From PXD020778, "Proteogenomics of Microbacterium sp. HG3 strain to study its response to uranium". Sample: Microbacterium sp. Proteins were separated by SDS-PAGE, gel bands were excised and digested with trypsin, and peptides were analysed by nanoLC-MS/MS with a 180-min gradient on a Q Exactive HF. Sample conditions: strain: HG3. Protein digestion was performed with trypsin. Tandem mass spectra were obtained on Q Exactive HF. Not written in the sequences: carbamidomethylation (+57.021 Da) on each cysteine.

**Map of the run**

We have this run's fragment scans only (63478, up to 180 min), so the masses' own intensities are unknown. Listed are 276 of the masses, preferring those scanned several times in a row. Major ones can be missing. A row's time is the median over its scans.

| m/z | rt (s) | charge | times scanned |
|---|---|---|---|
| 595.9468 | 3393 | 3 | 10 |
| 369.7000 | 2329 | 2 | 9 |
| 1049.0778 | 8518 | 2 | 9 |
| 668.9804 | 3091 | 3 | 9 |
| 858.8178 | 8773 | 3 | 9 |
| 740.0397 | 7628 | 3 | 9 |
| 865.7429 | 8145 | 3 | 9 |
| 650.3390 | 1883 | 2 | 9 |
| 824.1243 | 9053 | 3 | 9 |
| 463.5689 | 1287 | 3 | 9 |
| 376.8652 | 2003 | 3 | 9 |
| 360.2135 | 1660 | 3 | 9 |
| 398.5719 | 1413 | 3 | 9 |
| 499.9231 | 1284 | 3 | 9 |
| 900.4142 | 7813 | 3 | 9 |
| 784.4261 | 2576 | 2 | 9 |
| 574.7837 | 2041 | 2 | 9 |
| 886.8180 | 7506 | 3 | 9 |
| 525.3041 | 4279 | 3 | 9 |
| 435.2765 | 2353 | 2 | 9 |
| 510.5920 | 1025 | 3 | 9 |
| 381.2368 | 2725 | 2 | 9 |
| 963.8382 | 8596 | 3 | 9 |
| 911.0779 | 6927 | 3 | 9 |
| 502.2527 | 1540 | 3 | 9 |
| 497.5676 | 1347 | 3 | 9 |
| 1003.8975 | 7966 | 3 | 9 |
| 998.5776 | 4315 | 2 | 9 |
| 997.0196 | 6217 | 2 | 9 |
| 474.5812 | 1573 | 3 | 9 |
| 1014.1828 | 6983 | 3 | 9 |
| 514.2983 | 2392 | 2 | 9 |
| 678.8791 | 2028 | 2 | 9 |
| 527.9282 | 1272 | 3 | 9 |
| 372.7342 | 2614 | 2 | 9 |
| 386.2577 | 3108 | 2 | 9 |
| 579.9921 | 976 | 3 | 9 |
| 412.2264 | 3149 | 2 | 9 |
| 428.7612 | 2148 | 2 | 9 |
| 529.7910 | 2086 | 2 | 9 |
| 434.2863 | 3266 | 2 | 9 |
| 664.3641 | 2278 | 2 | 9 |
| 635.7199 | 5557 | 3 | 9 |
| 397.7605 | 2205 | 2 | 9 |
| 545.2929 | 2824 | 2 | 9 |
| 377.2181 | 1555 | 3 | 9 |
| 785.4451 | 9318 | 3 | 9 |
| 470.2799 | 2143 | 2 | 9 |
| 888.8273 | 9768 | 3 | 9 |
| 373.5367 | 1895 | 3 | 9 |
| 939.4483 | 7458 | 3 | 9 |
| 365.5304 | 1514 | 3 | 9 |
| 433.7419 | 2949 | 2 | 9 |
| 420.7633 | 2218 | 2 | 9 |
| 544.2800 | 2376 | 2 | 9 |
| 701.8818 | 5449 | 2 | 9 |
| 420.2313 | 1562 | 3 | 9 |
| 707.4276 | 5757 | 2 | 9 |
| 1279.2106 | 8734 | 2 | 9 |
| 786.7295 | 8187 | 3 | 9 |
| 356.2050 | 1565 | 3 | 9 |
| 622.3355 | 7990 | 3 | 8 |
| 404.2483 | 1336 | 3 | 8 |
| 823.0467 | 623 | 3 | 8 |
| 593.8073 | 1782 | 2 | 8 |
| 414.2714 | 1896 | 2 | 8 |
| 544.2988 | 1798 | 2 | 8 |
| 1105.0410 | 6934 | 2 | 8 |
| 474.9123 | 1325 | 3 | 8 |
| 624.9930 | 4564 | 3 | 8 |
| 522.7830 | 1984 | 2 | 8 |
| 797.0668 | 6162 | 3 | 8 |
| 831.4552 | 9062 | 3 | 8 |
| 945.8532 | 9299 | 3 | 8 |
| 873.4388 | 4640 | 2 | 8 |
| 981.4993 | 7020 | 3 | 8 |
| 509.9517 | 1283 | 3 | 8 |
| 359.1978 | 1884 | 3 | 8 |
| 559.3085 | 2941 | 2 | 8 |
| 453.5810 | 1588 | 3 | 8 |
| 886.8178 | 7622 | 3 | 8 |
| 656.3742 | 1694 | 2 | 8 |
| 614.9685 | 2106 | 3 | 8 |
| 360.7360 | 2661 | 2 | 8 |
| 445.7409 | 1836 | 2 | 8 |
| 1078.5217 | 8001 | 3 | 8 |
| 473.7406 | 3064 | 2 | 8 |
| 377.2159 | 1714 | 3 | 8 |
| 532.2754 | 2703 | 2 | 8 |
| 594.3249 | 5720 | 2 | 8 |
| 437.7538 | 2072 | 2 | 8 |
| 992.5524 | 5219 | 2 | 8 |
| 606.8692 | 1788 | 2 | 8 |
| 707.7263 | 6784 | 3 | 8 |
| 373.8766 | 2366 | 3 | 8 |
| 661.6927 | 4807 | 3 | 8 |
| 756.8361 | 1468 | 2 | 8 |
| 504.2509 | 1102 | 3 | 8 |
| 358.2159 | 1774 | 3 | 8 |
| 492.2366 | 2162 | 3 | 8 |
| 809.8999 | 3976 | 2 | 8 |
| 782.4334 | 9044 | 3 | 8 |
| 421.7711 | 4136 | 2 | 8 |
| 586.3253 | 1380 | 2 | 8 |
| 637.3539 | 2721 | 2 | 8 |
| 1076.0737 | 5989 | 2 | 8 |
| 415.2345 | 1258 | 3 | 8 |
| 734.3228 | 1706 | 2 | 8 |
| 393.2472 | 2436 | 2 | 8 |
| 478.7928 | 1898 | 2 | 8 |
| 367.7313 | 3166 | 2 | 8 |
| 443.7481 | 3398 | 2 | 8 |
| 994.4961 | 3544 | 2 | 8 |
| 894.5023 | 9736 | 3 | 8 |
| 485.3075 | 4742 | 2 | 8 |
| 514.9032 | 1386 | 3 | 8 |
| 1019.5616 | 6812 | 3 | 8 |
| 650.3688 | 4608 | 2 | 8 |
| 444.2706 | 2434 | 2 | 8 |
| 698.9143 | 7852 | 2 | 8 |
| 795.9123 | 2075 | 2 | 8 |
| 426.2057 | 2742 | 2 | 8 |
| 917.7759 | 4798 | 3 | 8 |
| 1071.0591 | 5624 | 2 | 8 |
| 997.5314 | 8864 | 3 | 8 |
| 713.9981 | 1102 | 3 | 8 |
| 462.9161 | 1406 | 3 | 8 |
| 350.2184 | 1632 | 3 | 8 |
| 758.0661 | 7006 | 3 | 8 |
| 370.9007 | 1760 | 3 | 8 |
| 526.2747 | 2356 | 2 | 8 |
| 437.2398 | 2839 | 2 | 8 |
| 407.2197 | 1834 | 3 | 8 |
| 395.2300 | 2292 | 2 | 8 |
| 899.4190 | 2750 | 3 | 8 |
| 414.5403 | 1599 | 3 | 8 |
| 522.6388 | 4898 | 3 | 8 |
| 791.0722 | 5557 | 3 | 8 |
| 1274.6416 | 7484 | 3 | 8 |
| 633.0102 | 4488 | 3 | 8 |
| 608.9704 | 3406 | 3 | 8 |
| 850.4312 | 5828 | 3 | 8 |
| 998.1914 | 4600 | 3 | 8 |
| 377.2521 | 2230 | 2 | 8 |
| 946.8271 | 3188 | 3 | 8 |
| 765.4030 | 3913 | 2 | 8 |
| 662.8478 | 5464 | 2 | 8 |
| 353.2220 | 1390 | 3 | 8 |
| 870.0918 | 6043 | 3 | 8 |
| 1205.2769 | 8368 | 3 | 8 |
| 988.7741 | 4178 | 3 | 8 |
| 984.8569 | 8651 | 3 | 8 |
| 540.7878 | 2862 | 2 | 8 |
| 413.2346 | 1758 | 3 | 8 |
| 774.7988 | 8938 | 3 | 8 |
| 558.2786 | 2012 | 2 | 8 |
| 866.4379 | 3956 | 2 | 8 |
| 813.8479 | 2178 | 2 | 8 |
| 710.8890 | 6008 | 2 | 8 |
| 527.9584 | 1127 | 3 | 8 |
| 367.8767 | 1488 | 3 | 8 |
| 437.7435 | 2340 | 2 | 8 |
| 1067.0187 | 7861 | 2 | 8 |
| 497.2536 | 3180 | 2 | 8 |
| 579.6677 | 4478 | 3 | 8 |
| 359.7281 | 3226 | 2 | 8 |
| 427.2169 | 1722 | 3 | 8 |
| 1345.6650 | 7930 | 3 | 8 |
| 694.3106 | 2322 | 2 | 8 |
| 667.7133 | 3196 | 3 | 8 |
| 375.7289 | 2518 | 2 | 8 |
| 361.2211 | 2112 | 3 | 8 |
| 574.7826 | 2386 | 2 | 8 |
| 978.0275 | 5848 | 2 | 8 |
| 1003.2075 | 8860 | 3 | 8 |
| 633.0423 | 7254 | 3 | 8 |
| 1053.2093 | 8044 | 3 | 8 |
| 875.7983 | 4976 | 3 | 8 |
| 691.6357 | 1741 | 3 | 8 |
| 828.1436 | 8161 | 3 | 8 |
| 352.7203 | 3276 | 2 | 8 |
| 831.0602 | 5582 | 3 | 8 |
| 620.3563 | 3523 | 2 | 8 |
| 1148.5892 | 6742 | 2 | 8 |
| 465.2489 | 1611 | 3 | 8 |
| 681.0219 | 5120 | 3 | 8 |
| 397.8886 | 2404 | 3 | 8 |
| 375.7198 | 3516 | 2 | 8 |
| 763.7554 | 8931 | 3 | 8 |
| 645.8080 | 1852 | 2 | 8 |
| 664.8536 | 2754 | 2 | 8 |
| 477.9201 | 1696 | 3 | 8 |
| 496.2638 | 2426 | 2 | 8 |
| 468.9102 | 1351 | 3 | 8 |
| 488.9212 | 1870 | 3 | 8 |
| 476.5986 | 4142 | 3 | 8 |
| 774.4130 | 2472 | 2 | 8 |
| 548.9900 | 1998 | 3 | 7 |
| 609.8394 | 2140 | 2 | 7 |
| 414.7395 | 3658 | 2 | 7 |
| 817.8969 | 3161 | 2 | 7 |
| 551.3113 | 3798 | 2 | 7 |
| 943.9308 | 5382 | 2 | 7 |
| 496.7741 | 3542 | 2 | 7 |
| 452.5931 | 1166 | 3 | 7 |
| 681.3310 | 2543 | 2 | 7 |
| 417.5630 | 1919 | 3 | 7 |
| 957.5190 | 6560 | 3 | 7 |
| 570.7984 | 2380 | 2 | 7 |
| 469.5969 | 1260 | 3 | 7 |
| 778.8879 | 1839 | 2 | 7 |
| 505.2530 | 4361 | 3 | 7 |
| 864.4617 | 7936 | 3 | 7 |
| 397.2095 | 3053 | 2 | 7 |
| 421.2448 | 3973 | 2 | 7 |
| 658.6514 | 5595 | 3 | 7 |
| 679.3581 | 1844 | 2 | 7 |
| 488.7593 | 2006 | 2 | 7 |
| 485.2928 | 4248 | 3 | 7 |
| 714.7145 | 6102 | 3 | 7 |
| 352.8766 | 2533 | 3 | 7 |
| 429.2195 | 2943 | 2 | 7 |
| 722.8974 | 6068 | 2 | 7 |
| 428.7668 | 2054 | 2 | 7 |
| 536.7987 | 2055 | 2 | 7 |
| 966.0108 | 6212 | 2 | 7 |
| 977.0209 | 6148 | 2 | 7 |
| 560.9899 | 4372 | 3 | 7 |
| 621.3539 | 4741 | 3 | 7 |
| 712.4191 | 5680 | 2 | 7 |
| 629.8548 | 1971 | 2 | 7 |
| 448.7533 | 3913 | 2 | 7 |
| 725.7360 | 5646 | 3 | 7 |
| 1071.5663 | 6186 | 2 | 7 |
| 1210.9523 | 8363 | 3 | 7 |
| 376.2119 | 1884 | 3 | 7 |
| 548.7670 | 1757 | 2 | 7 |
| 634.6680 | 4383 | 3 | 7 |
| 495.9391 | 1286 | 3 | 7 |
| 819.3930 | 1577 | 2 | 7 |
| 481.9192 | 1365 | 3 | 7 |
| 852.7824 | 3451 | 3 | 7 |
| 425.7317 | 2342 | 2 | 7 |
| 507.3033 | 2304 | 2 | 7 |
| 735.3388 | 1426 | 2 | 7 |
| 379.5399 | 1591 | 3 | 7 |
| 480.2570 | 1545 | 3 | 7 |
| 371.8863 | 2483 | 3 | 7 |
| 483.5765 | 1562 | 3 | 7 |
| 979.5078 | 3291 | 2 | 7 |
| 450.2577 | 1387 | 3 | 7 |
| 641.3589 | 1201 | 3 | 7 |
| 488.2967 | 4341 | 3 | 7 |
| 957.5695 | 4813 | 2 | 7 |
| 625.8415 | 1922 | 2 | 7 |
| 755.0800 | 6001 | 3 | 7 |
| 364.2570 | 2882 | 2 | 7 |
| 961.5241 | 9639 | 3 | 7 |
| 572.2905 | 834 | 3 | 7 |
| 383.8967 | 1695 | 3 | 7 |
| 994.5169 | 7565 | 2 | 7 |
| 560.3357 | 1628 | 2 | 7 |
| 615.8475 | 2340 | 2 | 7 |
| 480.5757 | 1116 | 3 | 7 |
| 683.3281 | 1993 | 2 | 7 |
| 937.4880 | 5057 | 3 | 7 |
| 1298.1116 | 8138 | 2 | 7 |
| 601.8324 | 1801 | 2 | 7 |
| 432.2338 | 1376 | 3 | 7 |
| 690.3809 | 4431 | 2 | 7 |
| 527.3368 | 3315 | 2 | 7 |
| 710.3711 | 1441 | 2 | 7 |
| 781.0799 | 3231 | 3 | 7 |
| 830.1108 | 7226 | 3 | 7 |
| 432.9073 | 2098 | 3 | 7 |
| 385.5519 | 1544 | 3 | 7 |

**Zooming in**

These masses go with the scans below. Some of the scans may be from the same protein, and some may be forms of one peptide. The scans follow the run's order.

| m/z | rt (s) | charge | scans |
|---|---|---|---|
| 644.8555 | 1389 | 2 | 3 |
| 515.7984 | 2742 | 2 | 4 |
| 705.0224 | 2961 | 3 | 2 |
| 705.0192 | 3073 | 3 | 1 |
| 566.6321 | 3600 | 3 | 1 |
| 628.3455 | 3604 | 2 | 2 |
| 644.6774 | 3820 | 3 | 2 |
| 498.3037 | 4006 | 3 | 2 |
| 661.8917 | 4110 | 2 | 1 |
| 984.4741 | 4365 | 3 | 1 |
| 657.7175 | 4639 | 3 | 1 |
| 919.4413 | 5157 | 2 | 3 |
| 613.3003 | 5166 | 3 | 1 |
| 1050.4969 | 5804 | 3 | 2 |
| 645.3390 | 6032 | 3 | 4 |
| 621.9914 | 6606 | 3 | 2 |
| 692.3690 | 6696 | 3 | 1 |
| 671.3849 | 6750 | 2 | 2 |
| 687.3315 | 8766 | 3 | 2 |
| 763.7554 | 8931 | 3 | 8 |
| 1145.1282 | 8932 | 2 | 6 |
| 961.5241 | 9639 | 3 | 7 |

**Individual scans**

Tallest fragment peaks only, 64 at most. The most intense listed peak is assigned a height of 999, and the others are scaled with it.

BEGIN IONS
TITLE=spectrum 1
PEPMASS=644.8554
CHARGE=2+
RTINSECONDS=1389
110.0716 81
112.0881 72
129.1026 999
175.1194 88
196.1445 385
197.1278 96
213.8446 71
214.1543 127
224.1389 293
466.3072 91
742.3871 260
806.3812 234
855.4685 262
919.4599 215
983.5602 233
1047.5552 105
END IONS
Fragment matches: 112.0881 is imm R-NH3, 175.1194 is y1, 214.1543 is a2, 224.1389 is b2-H2O, 466.3072 is b4-NH3, 742.3871 is y6-CH4SO, 806.3812 is y6, 855.4685 is y7-CH4SO, 919.4599 is y7, 983.5602 is y8-CH4SO, 1047.5552 is y8
Rank 1: QLKLNEQIM(ox)R
P(correct): 90%
Source protein: 30S ribosomal protein S6 (rpsF, A0ACD4B662, Microbacterium maritypicum)

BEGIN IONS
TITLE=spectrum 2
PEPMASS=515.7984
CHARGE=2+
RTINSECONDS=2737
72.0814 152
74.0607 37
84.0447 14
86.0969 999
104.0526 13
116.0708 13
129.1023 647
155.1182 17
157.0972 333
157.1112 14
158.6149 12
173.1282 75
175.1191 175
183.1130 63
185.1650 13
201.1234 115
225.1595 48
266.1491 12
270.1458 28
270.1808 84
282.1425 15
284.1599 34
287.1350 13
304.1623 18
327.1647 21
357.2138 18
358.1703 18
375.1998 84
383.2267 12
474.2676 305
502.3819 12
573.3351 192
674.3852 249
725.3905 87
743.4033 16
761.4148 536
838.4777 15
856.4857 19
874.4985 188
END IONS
Fragment matches: 72.0814 is imm V, 74.0607 is imm T, 84.0447 is imm E-H2O, 86.0969 is imm L/I, 129.1023 is a2, 157.0972 is b2, 173.1282 is internal LS-CO, 175.1191 is y1, 183.1130 is internal LS-H2O, 201.1234 is internal LS, 270.1808 is b3, 287.1350 is y2-NH3, 304.1623 is y2, 357.2138 is b4, 358.1703 is y3-NH3, 375.1998 is y3, 474.2676 is y4, 573.3351 is y5, 674.3852 is y6, 743.4033 is y7-H2O, 761.4148 is y7, 856.4857 is b9, 874.4985 is y8
Rank 1: GVLSTVVAER
P(correct): 99%

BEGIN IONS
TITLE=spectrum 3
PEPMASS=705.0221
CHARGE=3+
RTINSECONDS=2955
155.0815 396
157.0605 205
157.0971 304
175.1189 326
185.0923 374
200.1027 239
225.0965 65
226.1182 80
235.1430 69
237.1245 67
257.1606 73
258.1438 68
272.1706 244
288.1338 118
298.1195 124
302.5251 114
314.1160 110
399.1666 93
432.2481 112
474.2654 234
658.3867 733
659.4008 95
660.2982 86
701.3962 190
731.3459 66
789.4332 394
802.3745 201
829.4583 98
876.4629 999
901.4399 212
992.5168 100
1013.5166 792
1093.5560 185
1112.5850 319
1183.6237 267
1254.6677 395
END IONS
Fragment matches: 157.0971 is internal PS-CO, 175.1189 is y1, 185.0923 is internal PS, 200.1027 is b3, 225.0965 is internal HS, 257.1606 is y2-NH3, 658.3867 is y6, 789.4332 is y7, 876.4629 is y8, 1013.5166 is y9, 1112.5850 is y10, 1183.6237 is y11, 1254.6677 is y12
Rank 1: GAAPSM(ox)GSAIAAVHSMPTSVVR
P(correct): 90%
Probable second peptide in the scan: EWTYQNIAQQK/2 at m/z 704.85, with 474.2654 is y4, 701.3962 is y6, 992.5168 is y8, 1093.5560 is y9

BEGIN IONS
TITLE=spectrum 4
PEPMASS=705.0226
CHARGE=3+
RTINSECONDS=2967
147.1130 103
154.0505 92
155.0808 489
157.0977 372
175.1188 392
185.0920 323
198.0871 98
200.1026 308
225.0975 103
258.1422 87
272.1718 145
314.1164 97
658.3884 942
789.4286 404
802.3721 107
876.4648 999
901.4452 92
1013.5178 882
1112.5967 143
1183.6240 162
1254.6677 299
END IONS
The same precursor as scan 3 and at about the same time. Recurring here: that scan's y1, y6, y7, y8, y9, y10, y11 and y12.
Fragment matches: 157.0977 is internal PS-CO, 175.1188 is y1, 185.0920 is internal PS, 200.1026 is b3, 225.0975 is internal HS, 658.3884 is y6, 789.4286 is y7, 876.4648 is y8, 1013.5178 is y9, 1112.5967 is y10, 1183.6240 is y11, 1254.6677 is y12
Rank 1: GAAPSM(ox)GSAIAAVHSMPTSVVR
P(correct): 90%

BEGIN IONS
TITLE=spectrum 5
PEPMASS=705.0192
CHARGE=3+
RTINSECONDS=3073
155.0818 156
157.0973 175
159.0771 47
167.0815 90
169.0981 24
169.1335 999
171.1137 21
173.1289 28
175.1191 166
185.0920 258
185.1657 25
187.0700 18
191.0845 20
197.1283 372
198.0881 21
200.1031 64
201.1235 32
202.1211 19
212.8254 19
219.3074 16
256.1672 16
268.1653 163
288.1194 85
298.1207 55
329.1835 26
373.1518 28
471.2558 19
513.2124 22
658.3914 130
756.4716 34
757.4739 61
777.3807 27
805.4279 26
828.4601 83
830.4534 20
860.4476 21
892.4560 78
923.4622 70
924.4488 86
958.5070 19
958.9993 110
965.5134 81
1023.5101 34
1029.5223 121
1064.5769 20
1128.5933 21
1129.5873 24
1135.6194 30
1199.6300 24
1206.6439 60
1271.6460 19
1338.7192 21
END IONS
The same precursor as scan 3, but 2 min later. A modification may sit on another residue here, which would move the fragments between the two sites. The peaks in common include scan 3's b3, y1 and y6.
Fragment matches: 175.1191 is y1, 200.1031 is b3, 658.3914 is y6, 805.4279 is y7, 828.4601 is y8-CH4SO, 892.4560 is y8, 1029.5223 is y9, 1128.5933 is y10, 1129.5873 is y10 isotope, 1199.6300 is y11
Rank 1: GAAPSMGSAIAAVHSM(ox)PTSVVR
P(correct): 90%

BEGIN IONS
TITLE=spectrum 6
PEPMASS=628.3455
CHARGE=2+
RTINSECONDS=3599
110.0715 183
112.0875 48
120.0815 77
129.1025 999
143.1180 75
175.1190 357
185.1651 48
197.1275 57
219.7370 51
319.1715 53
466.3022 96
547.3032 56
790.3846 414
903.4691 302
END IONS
Fragment matches: 112.0875 is imm R-NH3, 175.1190 is y1, 197.1275 is a2, 466.3022 is b4, 547.3032 is y4, 790.3846 is y6, 903.4691 is y7
Rank 1: (pyro)-QLKLNEQIMR
P(correct): 90%
Source protein: 30S ribosomal protein S6 (rpsF, A0ACD4B662, Microbacterium maritypicum)

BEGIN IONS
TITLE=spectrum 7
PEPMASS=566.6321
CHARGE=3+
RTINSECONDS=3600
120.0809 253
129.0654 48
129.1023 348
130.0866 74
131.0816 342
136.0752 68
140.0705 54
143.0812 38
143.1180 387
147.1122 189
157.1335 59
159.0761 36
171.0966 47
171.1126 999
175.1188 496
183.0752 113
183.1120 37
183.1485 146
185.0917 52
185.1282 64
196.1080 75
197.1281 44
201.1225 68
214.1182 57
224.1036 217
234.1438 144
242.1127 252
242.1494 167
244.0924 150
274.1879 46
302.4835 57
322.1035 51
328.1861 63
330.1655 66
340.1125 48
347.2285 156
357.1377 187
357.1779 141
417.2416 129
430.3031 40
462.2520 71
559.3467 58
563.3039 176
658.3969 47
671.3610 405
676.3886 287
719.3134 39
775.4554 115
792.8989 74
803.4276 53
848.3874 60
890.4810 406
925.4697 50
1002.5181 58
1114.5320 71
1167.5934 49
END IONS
Fragment matches: 143.1180 is a2, 171.1126 is b2, 175.1188 is y1, 242.1494 is b3, 244.0924 is internal GAD, 330.1655 is internal SEL, 357.1779 is b4, 417.2416 is y3, 671.3610 is y12^2+, 792.8989 is y15^2+, 803.4276 is y7, 1114.5320 is y10-NH3
Rank 1: LGADPLGDRVASELER
P(correct): 90%

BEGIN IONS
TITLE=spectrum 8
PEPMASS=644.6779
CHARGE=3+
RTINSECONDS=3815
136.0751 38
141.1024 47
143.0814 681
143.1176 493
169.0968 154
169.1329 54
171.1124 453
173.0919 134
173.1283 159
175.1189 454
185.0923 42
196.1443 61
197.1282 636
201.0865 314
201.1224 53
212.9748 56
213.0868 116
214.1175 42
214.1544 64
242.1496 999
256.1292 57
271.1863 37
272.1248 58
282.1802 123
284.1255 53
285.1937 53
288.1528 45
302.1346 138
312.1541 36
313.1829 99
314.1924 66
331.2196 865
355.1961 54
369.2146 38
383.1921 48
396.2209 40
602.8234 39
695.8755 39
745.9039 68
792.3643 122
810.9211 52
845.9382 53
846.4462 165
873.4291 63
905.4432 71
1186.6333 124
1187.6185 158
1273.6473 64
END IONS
Fragment matches: 136.0751 is imm Y, 141.1024 is internal PA-CO, 143.0814 is b2, 143.1176 is internal AV-CO, 169.0968 is internal PA, 171.1124 is internal AV, 173.0919 is internal AE-CO, 173.1283 is internal TV-CO, 175.1189 is y1, 185.0923 is internal SP, 201.0865 is internal AE, 201.1224 is internal TV, 214.1544 is a3, 242.1496 is b3, 256.1292 is internal SPA, 282.1802 is internal PAL, 284.1255 is internal AET-H2O, 285.1937 is a4, 288.1528 is internal TVS, 302.1346 is internal AET, 313.1829 is b4, 314.1924 is y2-NH3, 331.2196 is y2, 355.1961 is internal VSPA, 369.2146 is internal SPAL, 745.9039 is y13^2+, 792.3643 is y6-NH3, 845.9382 is y15^2+, 905.4432 is y7-NH3, 1273.6473 is y11-NH3
Rank 1: AAVAETVSPALLAEYDRR
P(correct): 90%

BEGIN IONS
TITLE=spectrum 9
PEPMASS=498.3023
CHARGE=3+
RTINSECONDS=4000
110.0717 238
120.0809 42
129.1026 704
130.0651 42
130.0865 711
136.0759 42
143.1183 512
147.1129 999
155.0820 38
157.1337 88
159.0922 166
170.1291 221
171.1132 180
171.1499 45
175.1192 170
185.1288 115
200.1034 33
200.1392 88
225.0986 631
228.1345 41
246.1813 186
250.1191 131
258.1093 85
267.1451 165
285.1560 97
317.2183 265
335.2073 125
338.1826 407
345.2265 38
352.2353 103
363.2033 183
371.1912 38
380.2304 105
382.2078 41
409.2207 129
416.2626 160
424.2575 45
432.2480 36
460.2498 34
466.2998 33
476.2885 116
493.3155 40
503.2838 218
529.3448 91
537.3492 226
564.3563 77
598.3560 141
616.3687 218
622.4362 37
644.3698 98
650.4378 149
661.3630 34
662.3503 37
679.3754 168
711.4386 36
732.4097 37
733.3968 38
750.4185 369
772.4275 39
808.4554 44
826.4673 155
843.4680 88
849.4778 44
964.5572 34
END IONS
Fragment matches: 175.1192 is y1, 352.2353 is b7-H2O^2+, 416.2626 is y4, 529.3448 is y5, 537.3492 is b5, 622.4362 is a6, 644.3698 is y6, 650.4378 is b6, 772.4275 is y7, 843.4680 is y8, 964.5572 is b9
Rank 1: RPVALIAQDLGLAR
P(correct): 90%
Source protein: Lrp/AsnC family transcriptional regulator (NMQ05_12640, A0ACD4BBL8, Microbacterium maritypicum)

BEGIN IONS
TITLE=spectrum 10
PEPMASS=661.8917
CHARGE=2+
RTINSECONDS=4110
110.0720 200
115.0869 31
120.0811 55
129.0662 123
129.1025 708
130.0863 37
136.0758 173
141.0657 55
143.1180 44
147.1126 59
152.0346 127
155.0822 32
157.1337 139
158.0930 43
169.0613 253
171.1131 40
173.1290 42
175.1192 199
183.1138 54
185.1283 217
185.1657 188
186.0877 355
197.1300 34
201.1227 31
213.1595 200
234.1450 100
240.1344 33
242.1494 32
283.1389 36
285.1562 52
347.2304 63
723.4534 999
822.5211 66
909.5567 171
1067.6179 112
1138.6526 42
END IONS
Fragment matches: 157.1337 is a2, 158.0930 is y1-NH3, 175.1192 is y1, 185.1283 is b2, 723.4534 is y7, 822.5211 is y8, 909.5567 is y9, 1067.6179 is y11, 1138.6526 is y12
Rank 1: LAAGTSVPGLPALR
P(correct): 90%
Source protein: Peroxide stress protein YaaA (NS220_16640, A0A147ETC5, Microbacterium testaceum)

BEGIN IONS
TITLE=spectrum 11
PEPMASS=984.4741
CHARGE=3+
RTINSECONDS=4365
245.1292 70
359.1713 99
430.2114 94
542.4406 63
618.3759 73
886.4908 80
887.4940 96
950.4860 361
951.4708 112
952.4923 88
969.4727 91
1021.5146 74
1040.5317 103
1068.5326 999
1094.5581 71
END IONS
Fragment matches: 245.1292 is internal PF, 359.1713 is internal PFN, 430.2114 is internal PFNA, 950.4860 is y10, 951.4708 is b8-H2O, 969.4727 is b8, 1021.5146 is y11, 1040.5317 is a9, 1068.5326 is b9
Rank 1: DQETREPLVPFNASGTDAAPM(ox)GAFAAAAK as its M+2 isotope
P(correct): 50%
Not ruled out: DQETREPLVPFN(deam)ASGTDAAPM(ox)GAFAAAAK as its M+1 isotope [10%]
Either deamidation, or the instrument picked a heavier isotope.

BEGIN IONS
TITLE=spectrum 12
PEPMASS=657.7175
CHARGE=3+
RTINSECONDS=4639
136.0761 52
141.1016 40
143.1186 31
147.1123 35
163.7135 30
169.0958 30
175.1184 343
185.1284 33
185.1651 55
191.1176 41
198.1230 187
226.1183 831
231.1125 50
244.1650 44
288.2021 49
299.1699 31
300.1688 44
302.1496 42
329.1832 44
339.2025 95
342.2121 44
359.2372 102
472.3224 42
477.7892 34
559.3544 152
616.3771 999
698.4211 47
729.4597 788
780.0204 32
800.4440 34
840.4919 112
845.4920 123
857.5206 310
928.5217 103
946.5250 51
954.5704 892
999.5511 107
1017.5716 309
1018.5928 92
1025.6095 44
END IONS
Fragment matches: 141.1016 is b3-H2O^2+, 169.0958 is internal AP, 175.1184 is y1, 185.1284 is internal LA, 198.1230 is internal PQ-CO, 226.1183 is internal PQ, 288.2021 is y2, 299.1699 is internal GQL, 329.1832 is internal QLS, 339.2025 is internal PQL, 342.2121 is y3-NH3, 359.2372 is y3, 472.3224 is y4, 477.7892 is y9^2+, 559.3544 is y5, 616.3771 is y6, 698.4211 is b7, 729.4597 is y7, 840.4919 is y8-NH3, 845.4920 is b8, 857.5206 is y8, 928.5217 is b9-H2O, 946.5250 is b9, 954.5704 is y9, 999.5511 is b10-H2O, 1017.5716 is b10, 1025.6095 is y10
Rank 1: LKGQLSAFTAPQLGSLAIR
P(correct): 99%

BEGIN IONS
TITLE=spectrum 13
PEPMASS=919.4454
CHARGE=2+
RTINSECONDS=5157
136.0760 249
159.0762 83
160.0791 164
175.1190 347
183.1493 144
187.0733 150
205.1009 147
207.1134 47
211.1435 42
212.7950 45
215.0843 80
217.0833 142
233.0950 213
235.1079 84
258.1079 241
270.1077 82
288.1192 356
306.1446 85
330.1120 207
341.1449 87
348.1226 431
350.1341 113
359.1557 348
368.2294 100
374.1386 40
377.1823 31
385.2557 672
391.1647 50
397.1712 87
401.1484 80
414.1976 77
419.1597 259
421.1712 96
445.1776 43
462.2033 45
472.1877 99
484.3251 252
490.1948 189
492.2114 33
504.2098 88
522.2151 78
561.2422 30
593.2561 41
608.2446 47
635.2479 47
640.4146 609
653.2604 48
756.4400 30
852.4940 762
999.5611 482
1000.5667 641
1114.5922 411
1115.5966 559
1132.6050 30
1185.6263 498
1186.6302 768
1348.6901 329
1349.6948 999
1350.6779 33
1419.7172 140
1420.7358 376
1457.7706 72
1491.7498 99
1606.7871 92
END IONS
Fragment matches: 136.0760 is imm Y, 159.0762 is internal DA-CO, 175.1190 is y1, 183.1493 is internal PL-CO, 187.0733 is internal DA, 205.1009 is a2, 207.1134 is internal AY-CO, 211.1435 is internal PL, 215.0843 is b2-H2O, 217.0833 is internal TD, 233.0950 is b2, 235.1079 is internal AY, 258.1079 is internal DAA, 270.1077 is internal PDG, 288.1192 is internal TDA, 306.1446 is internal AAY, 330.1120 is b3-H2O, 348.1226 is b3, 350.1341 is internal YAD, 359.1557 is internal TDAA, 368.2294 is y3-NH3, 377.1823 is internal AAYA, 385.2557 is y3, 391.1647 is a4, 401.1484 is b4-H2O, 419.1597 is b4, 421.1712 is internal DAAY, 462.2033 is a5, 472.1877 is b5-H2O, 484.3251 is y4, 490.1948 is b5, 635.2479 is b6-H2O, 640.4146 is y6, 653.2604 is b6, 852.4940 is y8, 999.5611 is y9, 1114.5922 is y10, 1115.5966 is y10 isotope, 1185.6263 is y11, 1348.6901 is y12, 1419.7172 is y13
Rank 1: MTDAAYADFPDGVVPLR
P(correct): 99%
Source protein: Threonine synthase (thrC, A0A4Y4B651, Microbacterium maritypicum)

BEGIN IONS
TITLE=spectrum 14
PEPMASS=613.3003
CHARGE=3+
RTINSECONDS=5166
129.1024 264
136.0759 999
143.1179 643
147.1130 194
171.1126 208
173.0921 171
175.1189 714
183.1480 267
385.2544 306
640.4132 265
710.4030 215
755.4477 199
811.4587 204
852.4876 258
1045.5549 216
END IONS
The same neutral mass as scan 13, in a different charge state and at about the same time. The peaks in common include scan 13's y1, y3, y6 and y8.
Fragment matches: 136.0759 is imm Y, 175.1189 is y1, 385.2544 is y3, 640.4132 is y6, 755.4477 is y7, 852.4876 is y8
Rank 1: MTDAAYADFPDGVVPLR
P(correct): 90%
Source protein: Threonine synthase (thrC, A0A4Y4B651, Microbacterium maritypicum)

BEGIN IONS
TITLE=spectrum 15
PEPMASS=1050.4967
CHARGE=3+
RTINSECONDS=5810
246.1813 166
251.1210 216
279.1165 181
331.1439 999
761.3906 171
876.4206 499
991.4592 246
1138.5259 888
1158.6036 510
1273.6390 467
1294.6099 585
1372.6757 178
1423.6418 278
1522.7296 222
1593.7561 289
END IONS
Fragment matches: 246.1813 is y2, 251.1210 is internal MF-CO, 279.1165 is internal MF, 331.1439 is b3, 761.3906 is y6, 876.4206 is y7, 991.4592 is y8, 1138.5259 is y9, 1294.6099 is y11, 1423.6418 is y12, 1522.7296 is y13, 1593.7561 is y14
Rank 1: AQMFSLDDANVHNIAVEGVFDDCQNLVK
P(correct): 90%
Source protein: Threonine synthase (thrC, A0A4Y4B651, Microbacterium maritypicum)

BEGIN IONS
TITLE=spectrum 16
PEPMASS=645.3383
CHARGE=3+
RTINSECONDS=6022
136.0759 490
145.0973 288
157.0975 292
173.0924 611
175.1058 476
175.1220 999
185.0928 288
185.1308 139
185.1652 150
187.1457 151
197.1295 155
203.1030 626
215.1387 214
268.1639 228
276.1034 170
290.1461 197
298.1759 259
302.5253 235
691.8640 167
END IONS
Fragment matches: -
Rank 1: no confident match

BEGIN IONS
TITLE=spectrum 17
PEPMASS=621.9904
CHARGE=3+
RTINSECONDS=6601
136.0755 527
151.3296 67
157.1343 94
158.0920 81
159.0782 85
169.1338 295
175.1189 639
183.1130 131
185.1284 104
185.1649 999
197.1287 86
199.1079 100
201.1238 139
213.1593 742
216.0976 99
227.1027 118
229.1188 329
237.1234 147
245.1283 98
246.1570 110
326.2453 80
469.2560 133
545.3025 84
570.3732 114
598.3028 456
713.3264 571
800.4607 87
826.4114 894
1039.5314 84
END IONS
Fragment matches: 157.1343 is internal LA-CO, 158.0920 is y1-NH3, 175.1189 is y1, 185.1284 is internal LA, 185.1649 is a2, 201.1238 is internal LD-CO, 213.1593 is b2, 229.1188 is internal LD, 326.2453 is b3, 469.2560 is y3, 598.3028 is y4, 713.3264 is y5, 826.4114 is y6, 1039.5314 is y8
Rank 1: LVLAANENNVLDEFFR
P(correct): 99%
Source protein: Threonine synthase (thrC, A0A4Y4B651, Microbacterium maritypicum)

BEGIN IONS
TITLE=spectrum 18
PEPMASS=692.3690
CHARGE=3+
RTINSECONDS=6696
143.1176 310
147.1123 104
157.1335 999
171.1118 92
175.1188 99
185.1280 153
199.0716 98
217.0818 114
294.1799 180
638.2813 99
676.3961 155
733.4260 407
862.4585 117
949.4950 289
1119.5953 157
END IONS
Fragment matches: 143.1176 is internal GL-CO, 147.1123 is y1, 157.1335 is a2, 171.1118 is internal GL, 185.1280 is b2, 199.0716 is internal SE-H2O, 217.0818 is internal SE, 294.1799 is y2, 676.3961 is y6, 733.4260 is y7, 862.4585 is y8, 949.4950 is y9, 1119.5953 is y11
Rank 1: AIDDDLTLVGLSEGPTLAFK
P(correct): 90%
Source protein: Threonine synthase (thrC, A0A4Y4B651, Microbacterium maritypicum)

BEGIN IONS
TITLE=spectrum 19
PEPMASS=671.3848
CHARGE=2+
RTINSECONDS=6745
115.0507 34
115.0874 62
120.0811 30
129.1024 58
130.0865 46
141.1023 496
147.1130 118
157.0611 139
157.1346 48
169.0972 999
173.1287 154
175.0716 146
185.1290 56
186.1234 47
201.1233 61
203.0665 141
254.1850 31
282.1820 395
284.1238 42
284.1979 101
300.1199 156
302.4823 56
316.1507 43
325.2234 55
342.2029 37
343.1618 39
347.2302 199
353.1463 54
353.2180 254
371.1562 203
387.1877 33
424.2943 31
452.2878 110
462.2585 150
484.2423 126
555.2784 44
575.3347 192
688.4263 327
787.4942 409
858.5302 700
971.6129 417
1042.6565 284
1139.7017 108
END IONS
Fragment matches: 129.1024 is y1-H2O, 130.0865 is y1-NH3, 141.1023 is internal PA-CO, 147.1130 is y1, 157.1346 is internal AL-CO, 169.0972 is internal PA, 173.1287 is internal SL-CO, 175.0716 is a2, 185.1290 is internal AL, 201.1233 is internal SL, 203.0665 is b2, 282.1820 is internal PAL, 284.1238 is internal DPA, 284.1979 is internal LAV, 300.1199 is b3, 316.1507 is internal LDS, 342.2029 is internal LLD, 343.1618 is a4, 347.2302 is y3, 353.1463 is b4-H2O, 353.2180 is internal PALA, 371.1562 is b4, 452.2878 is internal PALAV, 462.2585 is y4, 484.2423 is b5, 555.2784 is b6, 575.3347 is y5, 688.4263 is y6, 787.4942 is y7, 858.5302 is y8, 971.6129 is y9, 1042.6565 is y10, 1139.7017 is y11
Rank 1: SDPALAVLLDSLK
P(correct): 99%

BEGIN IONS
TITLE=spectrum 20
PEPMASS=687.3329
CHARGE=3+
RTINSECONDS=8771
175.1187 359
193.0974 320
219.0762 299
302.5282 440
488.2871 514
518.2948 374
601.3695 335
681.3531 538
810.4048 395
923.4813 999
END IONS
Fragment matches: 175.1187 is y1, 219.0762 is a2, 518.2948 is y4, 681.3531 is y5, 810.4048 is y6, 923.4813 is y7
Rank 1: DMAM(ox)QFLGQVLEYTLER
P(correct): 50%
Not ruled out: DM(ox)AMQFLGQVLEYTLER [40%]
Localization is not certain.
Source protein: Threonine synthase (thrC, A0A4Y4B651, Microbacterium maritypicum)

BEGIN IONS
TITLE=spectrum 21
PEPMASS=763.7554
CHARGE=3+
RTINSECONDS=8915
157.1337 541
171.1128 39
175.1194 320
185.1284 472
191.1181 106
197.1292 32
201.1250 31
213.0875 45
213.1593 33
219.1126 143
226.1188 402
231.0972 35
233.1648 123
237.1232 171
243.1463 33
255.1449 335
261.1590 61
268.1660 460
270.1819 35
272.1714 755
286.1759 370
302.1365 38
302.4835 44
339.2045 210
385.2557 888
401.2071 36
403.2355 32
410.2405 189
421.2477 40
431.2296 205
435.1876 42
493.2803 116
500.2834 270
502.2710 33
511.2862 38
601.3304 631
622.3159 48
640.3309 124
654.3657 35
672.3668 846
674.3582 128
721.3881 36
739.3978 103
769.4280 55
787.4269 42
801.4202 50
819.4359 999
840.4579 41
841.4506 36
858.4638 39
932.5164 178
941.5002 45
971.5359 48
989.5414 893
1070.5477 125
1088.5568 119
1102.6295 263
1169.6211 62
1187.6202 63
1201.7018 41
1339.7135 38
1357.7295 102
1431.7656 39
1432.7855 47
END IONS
Fragment matches: 157.1337 is a2, 171.1128 is internal LG, 175.1194 is y1, 185.1284 is b2, 191.1181 is internal FA-CO, 213.0875 is internal TE-H2O, 213.1593 is internal VL, 219.1126 is internal FA, 226.1188 is internal PQ, 231.0972 is internal TE, 233.1648 is internal LF-CO, 255.1449 is y2-NH3, 261.1590 is internal LF, 268.1660 is b3-H2O, 270.1819 is internal VLG, 272.1714 is y2, 286.1759 is b3, 302.1365 is internal ATE, 339.2045 is internal PQL, 385.2557 is y3, 410.2405 is internal PQLA, 431.2296 is b4-H2O, 435.1876 is internal FATD, 500.2834 is y4, 511.2862 is internal PQLAT, 601.3304 is y5, 640.3309 is internal PQLATE, 654.3657 is y6-H2O, 672.3668 is y6, 674.3582 is b6, 769.4280 is b7-H2O, 787.4269 is b7, 801.4202 is y7-H2O, 819.4359 is y7, 840.4579 is b8-H2O, 841.4506 is b8-NH3, 858.4638 is b8, 932.5164 is y8, 941.5002 is b9-H2O, 971.5359 is y9-H2O, 989.5414 is y9, 1070.5477 is b10-H2O, 1088.5568 is b10, 1102.6295 is y10, 1169.6211 is b11-H2O, 1187.6202 is b11, 1201.7018 is y11, 1339.7135 is b13-H2O, 1357.7295 is b13, 1431.7656 is y13
Rank 1: ALTYPQLATEVLGLFATDIPR
P(correct): 99%
Source protein: Threonine synthase (thrC, A0A4Y4B651, Microbacterium maritypicum)

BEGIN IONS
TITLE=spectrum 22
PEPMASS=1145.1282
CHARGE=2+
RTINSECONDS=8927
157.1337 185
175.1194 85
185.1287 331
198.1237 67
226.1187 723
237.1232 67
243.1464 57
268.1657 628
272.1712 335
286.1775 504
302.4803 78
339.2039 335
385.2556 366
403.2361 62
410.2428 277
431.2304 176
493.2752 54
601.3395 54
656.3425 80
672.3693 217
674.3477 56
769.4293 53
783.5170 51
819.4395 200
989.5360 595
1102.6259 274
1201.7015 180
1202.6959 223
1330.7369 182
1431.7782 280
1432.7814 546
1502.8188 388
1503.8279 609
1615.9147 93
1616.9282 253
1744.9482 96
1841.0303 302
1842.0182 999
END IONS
The same neutral mass as scan 21, in a different charge state and at about the same time. Recurring here: scan 21's y3, y5, y6, y7, y9, y10, y11 and y13.
Fragment matches: 157.1337 is a2, 175.1194 is y1, 185.1287 is b2, 198.1237 is internal PQ-CO, 226.1187 is internal PQ, 268.1657 is b3-H2O, 272.1712 is y2, 286.1775 is b3, 339.2039 is internal PQL, 385.2556 is y3, 410.2428 is internal PQLA, 431.2304 is b4-H2O, 601.3395 is y5, 656.3425 is b6-H2O, 672.3693 is y6, 674.3477 is b6, 769.4293 is b7-H2O, 819.4395 is y7, 989.5360 is y9, 1102.6259 is y10, 1201.7015 is y11, 1202.6959 is y11 isotope, 1330.7369 is y12, 1431.7782 is y13, 1502.8188 is y14, 1503.8279 is y14 isotope, 1615.9147 is y15, 1841.0303 is y17
Rank 1: ALTYPQLATEVLGLFATDIPR
P(correct): 99%
Source protein: Threonine synthase (thrC, A0A4Y4B651, Microbacterium maritypicum)

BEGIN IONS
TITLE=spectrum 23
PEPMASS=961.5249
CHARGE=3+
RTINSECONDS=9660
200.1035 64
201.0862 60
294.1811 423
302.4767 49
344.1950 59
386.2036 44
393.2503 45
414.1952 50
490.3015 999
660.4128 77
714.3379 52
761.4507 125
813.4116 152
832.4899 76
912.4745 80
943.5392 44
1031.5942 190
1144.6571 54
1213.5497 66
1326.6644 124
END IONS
Fragment matches: 200.1035 is internal QA, 201.0862 is internal AE, 294.1811 is y2, 344.1950 is internal PVF, 386.2036 is a5, 393.2503 is y3, 414.1952 is b5, 490.3015 is y4, 660.4128 is y6, 714.3379 is b8, 761.4507 is y7, 813.4116 is b9, 832.4899 is y8, 912.4745 is b10, 943.5392 is y9-NH3, 1031.5942 is y10, 1144.6571 is y11, 1213.5497 is b13, 1326.6644 is b14
Rank 1: AGDVATQAVVDEGLIAEVLAQATGIPVFK
P(correct): 99%

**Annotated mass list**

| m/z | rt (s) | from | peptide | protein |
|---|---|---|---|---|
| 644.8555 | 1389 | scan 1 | QLKLNEQIM(ox)R | rpsF |
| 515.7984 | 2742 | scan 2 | GVLSTVVAER | - |
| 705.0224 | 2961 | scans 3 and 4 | GAAPSM(ox)GSAIAAVHSMPTSVVR | - |
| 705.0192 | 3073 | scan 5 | GAAPSMGSAIAAVHSM(ox)PTSVVR | - |
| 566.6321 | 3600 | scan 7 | LGADPLGDRVASELER | - |
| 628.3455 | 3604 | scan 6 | (pyro)-QLKLNEQIMR | rpsF |
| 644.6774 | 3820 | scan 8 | AAVAETVSPALLAEYDRR | - |
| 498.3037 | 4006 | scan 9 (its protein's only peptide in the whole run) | RPVALIAQDLGLAR | Lrp/AsnC family transcriptional regulator (A0ACD4BBL8) (rests on one peptide) |
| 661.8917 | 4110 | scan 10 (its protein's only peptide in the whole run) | LAAGTSVPGLPALR | Peroxide stress protein YaaA (A0A147ETC5) (rests on one peptide) |
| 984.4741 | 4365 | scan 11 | DQETREPLVPFNASGTDAAPM(ox)GAFAAAAK as its M+2 isotope (uncertain) | - |
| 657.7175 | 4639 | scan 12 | LKGQLSAFTAPQLGSLAIR | - |
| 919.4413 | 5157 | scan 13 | MTDAAYADFPDGVVPLR | thrC |
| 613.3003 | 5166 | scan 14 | MTDAAYADFPDGVVPLR | thrC |
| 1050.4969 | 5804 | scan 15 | AQMFSLDDANVHNIAVEGVFDDCQNLVK | thrC |
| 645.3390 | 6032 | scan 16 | unknown | - |
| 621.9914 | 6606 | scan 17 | LVLAANENNVLDEFFR | thrC |
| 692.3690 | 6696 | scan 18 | AIDDDLTLVGLSEGPTLAFK | thrC |
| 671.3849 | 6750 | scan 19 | SDPALAVLLDSLK | - |
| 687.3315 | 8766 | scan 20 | DMAM(ox)QFLGQVLEYTLER (site uncertain) | thrC |
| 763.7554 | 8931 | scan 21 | ALTYPQLATEVLGLFATDIPR | thrC |
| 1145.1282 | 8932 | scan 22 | ALTYPQLATEVLGLFATDIPR | thrC |
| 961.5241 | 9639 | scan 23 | AGDVATQAVVDEGLIAEVLAQATGIPVFK | - |

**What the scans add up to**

- Scans 13, 14, 15, 17, 18, 20, 21 and 22: 6 peptides of Threonine synthase (thrC, A0A4Y4B651, Microbacterium maritypicum). These scans cover residues 48-68, 74-127, 173-200 and 276-291 of its 467 residues.